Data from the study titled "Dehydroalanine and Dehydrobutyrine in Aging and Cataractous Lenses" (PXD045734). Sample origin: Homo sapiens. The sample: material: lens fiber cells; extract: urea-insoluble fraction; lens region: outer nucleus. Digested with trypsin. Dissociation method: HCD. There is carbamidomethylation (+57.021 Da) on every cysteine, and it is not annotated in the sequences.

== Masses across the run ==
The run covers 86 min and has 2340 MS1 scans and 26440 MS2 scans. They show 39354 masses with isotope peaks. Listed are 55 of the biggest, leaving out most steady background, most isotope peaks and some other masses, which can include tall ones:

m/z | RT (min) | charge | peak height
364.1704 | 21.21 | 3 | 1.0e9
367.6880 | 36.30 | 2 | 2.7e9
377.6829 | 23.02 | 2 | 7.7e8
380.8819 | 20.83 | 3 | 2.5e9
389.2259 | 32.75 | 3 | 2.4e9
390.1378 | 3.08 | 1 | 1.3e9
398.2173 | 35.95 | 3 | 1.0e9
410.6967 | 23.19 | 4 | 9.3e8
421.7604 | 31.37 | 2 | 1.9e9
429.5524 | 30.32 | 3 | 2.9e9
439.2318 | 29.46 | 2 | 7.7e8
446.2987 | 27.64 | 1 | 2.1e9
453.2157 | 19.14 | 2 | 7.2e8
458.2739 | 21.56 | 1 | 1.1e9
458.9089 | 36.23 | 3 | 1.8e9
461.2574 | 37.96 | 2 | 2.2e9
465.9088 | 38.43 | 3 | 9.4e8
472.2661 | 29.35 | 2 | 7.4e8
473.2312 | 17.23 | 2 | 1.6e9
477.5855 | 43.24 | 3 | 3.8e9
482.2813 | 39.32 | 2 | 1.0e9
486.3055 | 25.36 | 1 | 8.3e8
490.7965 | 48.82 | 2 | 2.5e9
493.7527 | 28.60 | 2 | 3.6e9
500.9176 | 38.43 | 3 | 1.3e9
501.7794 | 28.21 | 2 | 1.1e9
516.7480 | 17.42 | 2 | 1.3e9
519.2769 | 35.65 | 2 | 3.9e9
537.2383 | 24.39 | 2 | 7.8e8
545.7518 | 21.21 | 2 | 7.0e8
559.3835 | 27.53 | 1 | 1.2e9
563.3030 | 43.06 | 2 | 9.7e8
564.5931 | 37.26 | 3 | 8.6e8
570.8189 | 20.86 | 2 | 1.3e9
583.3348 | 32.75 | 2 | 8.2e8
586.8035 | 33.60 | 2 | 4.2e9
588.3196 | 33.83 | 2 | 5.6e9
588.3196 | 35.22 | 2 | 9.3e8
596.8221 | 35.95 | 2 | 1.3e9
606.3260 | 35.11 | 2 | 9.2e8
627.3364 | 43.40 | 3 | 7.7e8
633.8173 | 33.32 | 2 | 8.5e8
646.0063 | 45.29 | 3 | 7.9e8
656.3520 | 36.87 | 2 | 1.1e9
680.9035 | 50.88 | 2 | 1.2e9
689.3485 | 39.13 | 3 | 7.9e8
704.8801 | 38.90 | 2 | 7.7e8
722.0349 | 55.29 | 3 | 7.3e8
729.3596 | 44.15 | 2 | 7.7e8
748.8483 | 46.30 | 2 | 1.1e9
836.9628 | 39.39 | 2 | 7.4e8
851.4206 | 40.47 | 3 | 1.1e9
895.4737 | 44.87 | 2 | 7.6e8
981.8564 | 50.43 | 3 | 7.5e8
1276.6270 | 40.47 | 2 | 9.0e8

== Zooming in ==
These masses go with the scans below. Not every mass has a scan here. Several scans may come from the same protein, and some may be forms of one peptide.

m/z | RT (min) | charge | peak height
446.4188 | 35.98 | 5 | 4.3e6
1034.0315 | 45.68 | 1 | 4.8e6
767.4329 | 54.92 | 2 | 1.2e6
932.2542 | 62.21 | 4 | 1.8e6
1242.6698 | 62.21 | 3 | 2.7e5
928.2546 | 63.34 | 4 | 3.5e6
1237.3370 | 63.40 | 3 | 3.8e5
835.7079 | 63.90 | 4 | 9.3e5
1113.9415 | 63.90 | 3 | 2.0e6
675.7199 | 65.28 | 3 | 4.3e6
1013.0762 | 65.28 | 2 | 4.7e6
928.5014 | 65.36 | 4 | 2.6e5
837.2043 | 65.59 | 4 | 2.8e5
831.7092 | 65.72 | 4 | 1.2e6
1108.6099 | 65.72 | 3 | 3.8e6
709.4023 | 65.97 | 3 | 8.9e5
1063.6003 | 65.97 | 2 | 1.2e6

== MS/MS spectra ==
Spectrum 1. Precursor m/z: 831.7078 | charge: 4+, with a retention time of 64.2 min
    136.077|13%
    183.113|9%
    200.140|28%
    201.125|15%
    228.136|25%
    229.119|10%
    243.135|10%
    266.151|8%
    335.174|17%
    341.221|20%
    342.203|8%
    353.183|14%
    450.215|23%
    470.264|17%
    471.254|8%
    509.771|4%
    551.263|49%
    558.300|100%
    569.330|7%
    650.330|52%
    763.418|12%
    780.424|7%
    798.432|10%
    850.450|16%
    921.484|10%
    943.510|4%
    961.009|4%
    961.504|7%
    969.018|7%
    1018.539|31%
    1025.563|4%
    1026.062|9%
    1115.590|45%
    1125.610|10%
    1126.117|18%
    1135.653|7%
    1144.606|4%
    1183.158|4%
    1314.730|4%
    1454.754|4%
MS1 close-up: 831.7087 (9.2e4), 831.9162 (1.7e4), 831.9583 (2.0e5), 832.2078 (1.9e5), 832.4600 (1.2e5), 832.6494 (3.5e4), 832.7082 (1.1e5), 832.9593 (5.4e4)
Annotated peaks: 450.215 y4 | 551.263 y5 | 650.330 y6 | 763.418 y7 | 850.450 y8 | 921.484 y9 | 1018.539 y10 | 509.771 y10++ | 1115.590 y11 | 558.300 y11++ | 1454.754 y14 | 969.018 y18++ | 1025.563 y19++ | 1125.610 y21++ | 228.136 b2 | 341.221 b3 | 470.264 b4 | 569.330 b5 | 798.432 b7 | 961.504 b8 | 780.424 b7-H2O | 1144.606 b10-NH3 | 200.140 a2 | 183.113 int. IS-H2O | 201.125 int. IS | 229.119 int. EV | 243.135 int. LE | 266.151 int. PPA | 342.203 int. LEV | 353.183 int. PPAS | 136.077 immonium Y | 1126.117 y21++ 13C
Likeliest peptide: NLLEVQTYISILQQIIHTTPPASIVTSGMR (0.99)

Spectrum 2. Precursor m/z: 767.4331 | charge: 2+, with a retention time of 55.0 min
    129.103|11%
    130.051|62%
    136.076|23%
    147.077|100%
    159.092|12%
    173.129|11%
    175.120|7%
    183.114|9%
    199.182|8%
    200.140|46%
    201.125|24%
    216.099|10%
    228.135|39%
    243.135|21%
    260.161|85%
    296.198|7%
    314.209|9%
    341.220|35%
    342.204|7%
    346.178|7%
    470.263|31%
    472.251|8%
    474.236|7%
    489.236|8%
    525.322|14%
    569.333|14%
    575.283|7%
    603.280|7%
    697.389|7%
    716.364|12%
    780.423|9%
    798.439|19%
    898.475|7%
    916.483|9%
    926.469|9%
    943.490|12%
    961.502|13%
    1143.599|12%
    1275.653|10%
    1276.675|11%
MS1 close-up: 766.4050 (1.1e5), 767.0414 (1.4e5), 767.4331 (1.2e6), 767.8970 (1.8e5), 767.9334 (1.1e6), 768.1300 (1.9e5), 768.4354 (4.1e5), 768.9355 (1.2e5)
Compared with scan 1, the neutral mass is about 1789.95 Da lighter. Shared peaks include that scan's b2, b3, b4, b5, b7 and b8.
Annotated peaks: 147.077 y1 | 260.161 y2 | 228.135 b2 | 341.220 b3 | 470.263 b4 | 569.333 b5 | 697.389 b6 | 798.439 b7 | 961.502 b8 | 130.051 y1-NH3 | 243.135 y2-NH3 | 780.423 b7-H2O | 943.490 b8-H2O | 1143.599 b10-H2O | 200.140 a2 | 173.129 int. IS-CO | 183.114 int. IS-H2O | 201.125 int. IS | 296.198 int. ISI-H2O | 314.209 int. ISI | 342.204 int. LEV | 136.076 immonium Y
Likeliest peptide: NLLEVQTYISILQ (0.99)

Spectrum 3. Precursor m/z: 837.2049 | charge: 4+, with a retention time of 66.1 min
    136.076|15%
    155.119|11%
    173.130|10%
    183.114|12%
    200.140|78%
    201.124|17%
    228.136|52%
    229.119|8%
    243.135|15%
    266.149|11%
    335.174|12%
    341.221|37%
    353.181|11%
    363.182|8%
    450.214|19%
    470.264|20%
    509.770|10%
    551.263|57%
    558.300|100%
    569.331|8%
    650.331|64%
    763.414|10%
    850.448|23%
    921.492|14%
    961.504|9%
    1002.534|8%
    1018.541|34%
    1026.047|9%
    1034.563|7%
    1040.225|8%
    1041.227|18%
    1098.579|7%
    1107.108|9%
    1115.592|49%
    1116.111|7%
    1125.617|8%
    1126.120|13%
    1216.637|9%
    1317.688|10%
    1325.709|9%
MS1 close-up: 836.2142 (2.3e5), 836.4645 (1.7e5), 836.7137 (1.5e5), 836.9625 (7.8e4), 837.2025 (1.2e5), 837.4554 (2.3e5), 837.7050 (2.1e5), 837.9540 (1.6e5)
Annotated peaks: no ion series assigned
Likeliest peptide: unassigned

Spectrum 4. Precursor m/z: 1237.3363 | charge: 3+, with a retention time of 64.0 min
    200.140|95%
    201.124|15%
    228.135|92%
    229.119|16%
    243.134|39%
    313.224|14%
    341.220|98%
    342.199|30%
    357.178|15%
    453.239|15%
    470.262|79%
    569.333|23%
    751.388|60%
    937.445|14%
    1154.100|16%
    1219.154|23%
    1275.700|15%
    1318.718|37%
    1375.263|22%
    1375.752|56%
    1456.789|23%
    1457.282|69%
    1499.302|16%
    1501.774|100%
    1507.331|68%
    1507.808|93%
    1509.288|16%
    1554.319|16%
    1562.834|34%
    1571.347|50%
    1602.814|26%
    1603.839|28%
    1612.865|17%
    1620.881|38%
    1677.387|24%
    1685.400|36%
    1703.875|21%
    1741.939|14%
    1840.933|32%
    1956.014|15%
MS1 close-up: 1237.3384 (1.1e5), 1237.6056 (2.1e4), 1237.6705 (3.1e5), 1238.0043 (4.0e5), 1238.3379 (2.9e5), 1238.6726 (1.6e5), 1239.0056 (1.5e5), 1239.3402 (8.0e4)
Against scan 1, this peptide measures about 386.18 Da heavier. Shared peaks include scan 1's b2, b3, b4 and b5. Shifted by that mass, divided by the ion's charge: that scan's y5 to 937.445 (y8 here), y11 to 1501.774 (y14 here), y11++ to 751.388 (y14++ here), y14 to 1840.933 (y17 here), y21++ to 1318.718 (y24++ here).
Annotated peaks: 937.445 y8 | 1501.774 y14 | 751.388 y14++ | 1602.814 y15 | 1703.875 y16 | 1840.933 y17 | 1318.718 y24++ | 1375.263 y25++ | 1456.789 y26++ | 1507.331 y27++ | 1571.347 y28++ | 1620.881 y29++ | 1685.400 y30++ | 1741.939 y31++ | 228.135 b2 | 341.220 b3 | 470.262 b4 | 569.333 b5 | 1562.834 y28-NH3++ | 453.239 b4-NH3 | 200.140 a2 | 313.224 a3 | 201.124 int. IS | 229.119 int. EV | 243.134 int. LE | 357.178 int. EVQ | 1457.282 y26++ 13C
Likeliest peptide: NLLEVQTYISILQQIIHTTPPASIVTSGMREEK (0.90)

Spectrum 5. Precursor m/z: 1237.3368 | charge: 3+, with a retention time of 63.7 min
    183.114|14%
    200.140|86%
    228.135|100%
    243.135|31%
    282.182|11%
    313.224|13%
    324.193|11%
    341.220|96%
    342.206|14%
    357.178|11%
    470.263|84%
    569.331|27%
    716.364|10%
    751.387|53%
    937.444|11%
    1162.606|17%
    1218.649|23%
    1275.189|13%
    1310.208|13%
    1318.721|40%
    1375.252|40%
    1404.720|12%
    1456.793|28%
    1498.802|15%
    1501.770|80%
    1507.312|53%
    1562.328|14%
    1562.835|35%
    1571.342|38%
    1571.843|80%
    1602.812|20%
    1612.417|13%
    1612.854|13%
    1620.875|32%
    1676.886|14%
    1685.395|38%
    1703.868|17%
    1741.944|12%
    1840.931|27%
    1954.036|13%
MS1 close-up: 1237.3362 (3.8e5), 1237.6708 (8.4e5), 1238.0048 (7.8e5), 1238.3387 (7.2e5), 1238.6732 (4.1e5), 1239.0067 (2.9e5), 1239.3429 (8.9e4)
The same precursor as scan 4 and at about the same time. Shared peaks include scan 4's y24++, y25++, y26++, y27++, y28++, y29++, y30++ and y31++.
Annotated peaks: 937.444 y8 | 1404.720 y13 | 1501.770 y14 | 751.387 y14++ | 1602.812 y15 | 1703.868 y16 | 1840.931 y17 | 1218.649 y22++ | 1275.189 y23++ | 1318.721 y24++ | 1375.252 y25++ | 1456.793 y26++ | 1507.312 y27++ | 1571.342 y28++ | 1620.875 y29++ | 1685.395 y30++ | 1741.944 y31++ | 228.135 b2 | 341.220 b3 | 470.263 b4 | 569.331 b5 | 1310.208 y24-NH3++ | 1562.328 y28-H2O++ | 1562.835 y28-NH3++ | 1676.886 y30-NH3++ | 324.193 b3-NH3 | 200.140 a2 | 313.224 a3 | 243.135 int. LE | 342.206 int. LEV | 357.178 int. EVQ | 1571.843 y28++ 13C
Likeliest peptide: NLLEVQTYISILQQIIHTTPPASIVTSGMREEK (0.99)

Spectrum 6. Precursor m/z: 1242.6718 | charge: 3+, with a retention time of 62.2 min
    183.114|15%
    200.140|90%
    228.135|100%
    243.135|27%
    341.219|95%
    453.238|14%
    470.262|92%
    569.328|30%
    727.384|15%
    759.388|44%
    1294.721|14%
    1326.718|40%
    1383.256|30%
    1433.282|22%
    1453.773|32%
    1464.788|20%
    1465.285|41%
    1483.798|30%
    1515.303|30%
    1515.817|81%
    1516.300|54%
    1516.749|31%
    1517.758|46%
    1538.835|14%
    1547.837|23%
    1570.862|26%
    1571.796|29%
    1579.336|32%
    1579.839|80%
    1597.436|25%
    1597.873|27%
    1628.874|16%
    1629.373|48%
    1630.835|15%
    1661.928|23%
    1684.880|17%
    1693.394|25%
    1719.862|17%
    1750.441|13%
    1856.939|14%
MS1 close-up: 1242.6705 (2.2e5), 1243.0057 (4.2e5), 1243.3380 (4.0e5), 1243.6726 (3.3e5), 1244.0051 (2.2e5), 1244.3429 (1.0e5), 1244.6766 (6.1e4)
Relative to scan 5, the neutral mass is about 16.01 Da heavier. Recurring here: that scan's b2, b3, b4 and b5. Moved by the same mass, divided by the ion's charge: scan 5's y14 to 1517.758, y14++ to 759.388, y16 to 1719.862, y17 to 1856.939, y24++ to 1326.718.
Annotated peaks: 1517.758 y14 | 759.388 y14++ | 1719.862 y16 | 1856.939 y17 | 1326.718 y24++ | 1383.256 y25++ | 1464.788 y26++ | 1515.303 y27++ | 1579.336 y28++ | 1628.874 y29++ | 1693.394 y30++ | 228.135 b2 | 341.219 b3 | 470.262 b4 | 569.328 b5 | 1453.773 y14-CH4SO | 727.384 y14-CH4SO++ | 1684.880 y30-NH3++ | 453.238 b4-NH3 | 200.140 a2 | 243.135 int. LE | 1465.285 y26++ 13C | 1515.817 y27++ 13C | 1579.839 y28++ 13C | 1629.373 y29++ 13C
Likeliest peptide: NLLEVQTYISILQQIIHTTPPASIVTSGM(ox)REEK (0.90)

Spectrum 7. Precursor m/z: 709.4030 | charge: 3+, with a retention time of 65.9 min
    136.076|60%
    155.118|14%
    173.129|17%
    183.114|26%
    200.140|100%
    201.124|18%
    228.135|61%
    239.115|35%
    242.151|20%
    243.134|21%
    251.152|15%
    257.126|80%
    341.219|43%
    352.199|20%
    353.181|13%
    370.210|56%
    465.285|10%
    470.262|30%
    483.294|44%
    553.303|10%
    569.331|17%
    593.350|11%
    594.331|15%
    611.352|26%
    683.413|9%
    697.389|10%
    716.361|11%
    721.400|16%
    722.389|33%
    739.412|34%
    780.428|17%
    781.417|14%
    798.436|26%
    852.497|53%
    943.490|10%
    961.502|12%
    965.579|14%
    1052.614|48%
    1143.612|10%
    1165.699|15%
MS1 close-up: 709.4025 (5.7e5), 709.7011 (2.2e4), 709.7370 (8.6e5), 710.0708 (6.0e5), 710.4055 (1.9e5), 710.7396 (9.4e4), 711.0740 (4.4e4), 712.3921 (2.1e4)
Relative to scan 2, this peptide measures about 592.34 Da heavier. The peaks in common include scan 2's b2, b3, b4, b5, b6, b7 and b8. Shifted by that mass: scan 2's y1 to 739.412 (y6 here), y2 to 852.497 (y7 here).
Annotated peaks: 257.126 y2 | 370.210 y3 | 483.294 y4 | 242.151 y4++ | 611.352 y5 | 739.412 y6 | 852.497 y7 | 965.579 y8 | 1052.614 y9 | 1165.699 y10 | 228.135 b2 | 341.219 b3 | 470.262 b4 | 569.331 b5 | 697.389 b6 | 798.436 b7 | 961.502 b8 | 239.115 y2-H2O | 352.199 y3-H2O | 465.285 y4-H2O | 594.331 y5-NH3 | 721.400 y6-H2O | 722.389 y6-NH3 | 780.428 b7-H2O | 781.417 b7-NH3 | 943.490 b8-H2O | 1143.612 b10-H2O | 200.140 a2 | 173.129 int. IS-CO | 183.114 int. IS-H2O | 201.124 int. IS | 243.134 int. LE | 251.152 int. IH | 136.076 immonium Y
Likeliest peptide: NLLEVQTYISILQQIIHT (0.99)

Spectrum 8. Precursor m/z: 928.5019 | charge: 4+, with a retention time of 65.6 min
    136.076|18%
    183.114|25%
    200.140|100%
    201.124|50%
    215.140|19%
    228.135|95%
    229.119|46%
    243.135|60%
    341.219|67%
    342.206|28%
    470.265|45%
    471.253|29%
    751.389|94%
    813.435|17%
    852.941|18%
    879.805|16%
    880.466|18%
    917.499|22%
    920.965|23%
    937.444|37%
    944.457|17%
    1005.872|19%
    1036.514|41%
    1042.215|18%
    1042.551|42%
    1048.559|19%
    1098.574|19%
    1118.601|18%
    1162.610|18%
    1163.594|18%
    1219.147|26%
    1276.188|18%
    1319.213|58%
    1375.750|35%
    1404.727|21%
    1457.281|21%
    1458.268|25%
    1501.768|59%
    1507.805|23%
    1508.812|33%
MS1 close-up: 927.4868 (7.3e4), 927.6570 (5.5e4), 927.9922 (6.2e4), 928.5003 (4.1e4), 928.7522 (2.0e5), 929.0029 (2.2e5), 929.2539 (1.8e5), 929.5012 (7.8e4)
Relative to scan 5, this peptide measures about 0.99 Da heavier. Recurring here: scan 5's b2, b3, b4, y8, y13, y14 and y14++. Moved by the same mass, divided by the ion's charge: scan 5's y22++ to 1219.147, y24++ to 1319.213, y25++ to 1375.750, y26++ to 1457.281, y27++ to 1507.805.
Annotated peaks: 937.444 y8 | 1036.514 y9 | 1404.727 y13 | 1501.768 y14 | 751.389 y14++ | 920.965 y17++ | 1098.574 y20++ | 1162.610 y21++ | 1219.147 y22++ | 1319.213 y24++ | 879.805 y24+++ | 1375.750 y25++ | 917.499 y25+++ | 1457.281 y26++ | 1507.805 y27++ | 228.135 b2 | 341.219 b3 | 470.265 b4 | 200.140 a2 | 183.114 int. IS-H2O | 201.124 int. IS | 215.140 int. LE-CO | 229.119 int. EV | 243.135 int. LE | 342.206 int. LEV | 136.076 immonium Y
Likeliest peptide: NLLEVQTYISILQQ(deam)IIHTTPPASIVTSGMREEK (0.80); alternatively something unlisted (0.20)

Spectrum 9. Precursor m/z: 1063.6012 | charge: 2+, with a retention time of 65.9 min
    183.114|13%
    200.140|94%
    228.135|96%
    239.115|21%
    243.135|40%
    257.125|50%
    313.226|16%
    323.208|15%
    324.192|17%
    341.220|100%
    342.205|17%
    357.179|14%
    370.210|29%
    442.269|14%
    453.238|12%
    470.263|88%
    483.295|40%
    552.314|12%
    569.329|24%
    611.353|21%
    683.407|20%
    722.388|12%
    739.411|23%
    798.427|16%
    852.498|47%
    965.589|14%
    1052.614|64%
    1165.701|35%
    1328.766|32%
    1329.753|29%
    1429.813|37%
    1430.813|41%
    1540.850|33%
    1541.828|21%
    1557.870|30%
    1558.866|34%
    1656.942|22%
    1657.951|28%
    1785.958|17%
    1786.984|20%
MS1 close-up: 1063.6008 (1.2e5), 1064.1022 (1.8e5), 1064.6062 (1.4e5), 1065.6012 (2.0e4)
The same neutral mass as scan 7, in a different charge state and at about the same time. Recurring here: scan 7's y3, y4, y5, y6, y7, y8, y9 and y10.
Annotated peaks: 257.125 y2 | 370.210 y3 | 483.295 y4 | 611.353 y5 | 739.411 y6 | 852.498 y7 | 965.589 y8 | 1052.614 y9 | 1165.701 y10 | 1328.766 y11 | 1429.813 y12 | 1557.870 y13 | 1656.942 y14 | 228.135 b2 | 341.220 b3 | 470.263 b4 | 569.329 b5 | 239.115 y2-H2O | 722.388 y6-NH3 | 1540.850 y13-NH3 | 323.208 b3-H2O | 324.192 b3-NH3 | 453.238 b4-NH3 | 200.140 a2 | 313.226 a3 | 442.269 a4 | 243.135 int. LE | 342.205 int. LEV | 357.179 int. EVQ | 1430.813 y12 13C | 1558.866 y13 13C | 1657.951 y14 13C
Likeliest peptide: NLLEVQTYISILQQIIHT (0.99)

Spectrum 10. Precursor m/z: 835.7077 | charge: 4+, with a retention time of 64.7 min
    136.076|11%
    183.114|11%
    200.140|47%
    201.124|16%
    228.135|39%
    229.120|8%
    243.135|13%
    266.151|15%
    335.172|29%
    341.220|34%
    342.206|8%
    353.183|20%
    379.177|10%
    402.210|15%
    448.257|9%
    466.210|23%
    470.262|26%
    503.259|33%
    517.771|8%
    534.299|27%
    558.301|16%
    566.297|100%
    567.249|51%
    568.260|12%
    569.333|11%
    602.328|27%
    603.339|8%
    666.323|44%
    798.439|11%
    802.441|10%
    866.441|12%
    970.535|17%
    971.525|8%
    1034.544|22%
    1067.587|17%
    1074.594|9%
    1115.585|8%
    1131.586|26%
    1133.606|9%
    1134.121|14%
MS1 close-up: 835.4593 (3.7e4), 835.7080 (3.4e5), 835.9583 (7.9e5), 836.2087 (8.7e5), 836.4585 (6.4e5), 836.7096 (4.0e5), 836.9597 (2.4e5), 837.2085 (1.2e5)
Relative to scan 1, this peptide measures about 16.00 Da heavier. Recurring here: that scan's b2, b3, b4, b5 and b7. Shifted by that mass, divided by the ion's charge: scan 1's y4 to 466.210, y6 to 666.323, y8 to 866.441, y10 to 1034.544, y10++ to 517.771.
Annotated peaks: 379.177 y3 | 466.210 y4 | 666.323 y6 | 866.441 y8 | 1034.544 y10 | 517.771 y10++ | 1131.586 y11 | 566.297 y11++ | 1133.606 y21++ | 228.135 b2 | 341.220 b3 | 470.262 b4 | 569.333 b5 | 798.439 b7 | 1074.594 b9 | 402.210 y4-CH4SO | 503.259 y5-CH4SO | 602.328 y6-CH4SO | 802.441 y8-CH4SO | 970.535 y10-CH4SO | 1067.587 y11-CH4SO | 534.299 y11-CH4SO++ | 200.140 a2 | 183.114 int. IS-H2O | 201.124 int. IS | 229.120 int. EV | 243.135 int. LE | 266.151 int. PPA | 342.206 int. LEV | 353.183 int. PPAS | 136.076 immonium Y
Likeliest peptide: NLLEVQTYISILQQIIHTTPPASIVTSGM(ox)R (0.90)

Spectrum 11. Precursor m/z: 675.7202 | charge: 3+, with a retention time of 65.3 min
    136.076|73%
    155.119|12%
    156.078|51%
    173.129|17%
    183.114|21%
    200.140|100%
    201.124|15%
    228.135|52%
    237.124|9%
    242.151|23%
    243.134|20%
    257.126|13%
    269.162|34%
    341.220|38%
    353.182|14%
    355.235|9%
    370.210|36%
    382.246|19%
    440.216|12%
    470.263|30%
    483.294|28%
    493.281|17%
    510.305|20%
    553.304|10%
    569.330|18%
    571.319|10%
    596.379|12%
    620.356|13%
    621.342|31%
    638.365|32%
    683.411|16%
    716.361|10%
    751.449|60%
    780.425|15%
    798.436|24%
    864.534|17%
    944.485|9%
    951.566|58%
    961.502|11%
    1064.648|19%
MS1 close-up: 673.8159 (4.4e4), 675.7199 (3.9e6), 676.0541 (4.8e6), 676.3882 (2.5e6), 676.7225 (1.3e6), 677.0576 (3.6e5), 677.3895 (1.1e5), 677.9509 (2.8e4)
Relative to scan 7, this peptide measures about 101.05 Da lighter. The peaks in common include that scan's b2, b3, b4, b5, b7 and b8. Moved by the same mass: scan 7's y2 to 156.078 (y1 here), y3 to 269.162 (y2 here), y4 to 382.246 (y3 here), y5 to 510.305 (y4 here), y6 to 638.365 (y5 here).
Annotated peaks: 156.078 y1 | 269.162 y2 | 382.246 y3 | 510.305 y4 | 638.365 y5 | 751.449 y6 | 864.534 y7 | 951.566 y8 | 1064.648 y9 | 228.135 b2 | 341.220 b3 | 470.263 b4 | 569.330 b5 | 798.436 b7 | 961.502 b8 | 493.281 y4-NH3 | 621.342 y5-NH3 | 780.425 b7-H2O | 200.140 a2 | 173.129 int. IS-CO | 183.114 int. IS-H2O | 201.124 int. IS | 242.151 int. LQ | 243.134 int. LE | 257.126 int. QQ | 355.235 int. ILQ | 370.210 int. LQQ | 483.294 int. ILQQ | 136.076 immonium Y
Likeliest peptide: NLLEVQTYISILQQIIH (0.99)

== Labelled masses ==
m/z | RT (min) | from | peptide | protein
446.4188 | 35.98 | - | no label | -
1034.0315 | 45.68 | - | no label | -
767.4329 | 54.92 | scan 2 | NLLEVQTYISILQ | BFSP1
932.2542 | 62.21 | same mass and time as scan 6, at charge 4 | NLLEVQTYISILQQIIHTTPPASIVTSGM(ox)REEK | BFSP1
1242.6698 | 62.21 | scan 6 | NLLEVQTYISILQQIIHTTPPASIVTSGM(ox)REEK | BFSP1
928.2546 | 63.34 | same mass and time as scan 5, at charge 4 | NLLEVQTYISILQQIIHTTPPASIVTSGMREEK | BFSP1
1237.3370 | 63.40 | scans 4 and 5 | NLLEVQTYISILQQIIHTTPPASIVTSGMREEK | BFSP1
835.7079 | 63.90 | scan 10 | NLLEVQTYISILQQIIHTTPPASIVTSGM(ox)R | BFSP1
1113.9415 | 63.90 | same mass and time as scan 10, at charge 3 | NLLEVQTYISILQQIIHTTPPASIVTSGM(ox)R | BFSP1
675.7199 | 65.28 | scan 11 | NLLEVQTYISILQQIIH | BFSP1
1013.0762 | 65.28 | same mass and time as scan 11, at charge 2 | NLLEVQTYISILQQIIH | BFSP1
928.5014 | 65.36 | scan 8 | NLLEVQTYISILQQ(deam)IIHTTPPASIVTSGMREEK (uncertain) | BFSP1, if the peptide is right
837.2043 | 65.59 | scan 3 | no label | -
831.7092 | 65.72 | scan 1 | NLLEVQTYISILQQIIHTTPPASIVTSGMR | BFSP1
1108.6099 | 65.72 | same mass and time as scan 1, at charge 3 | NLLEVQTYISILQQIIHTTPPASIVTSGMR | BFSP1
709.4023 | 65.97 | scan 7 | NLLEVQTYISILQQIIHT | BFSP1
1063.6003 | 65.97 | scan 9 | NLLEVQTYISILQQIIHT | BFSP1

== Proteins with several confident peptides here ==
- Scans 1, 2, 4, 5, 6, 7, 9, 10 and 11: 5 peptides of Filensin (BFSP1, Q12934). These scans cover residues 179-211 of its 665 residues. Scan 8 may belong here too.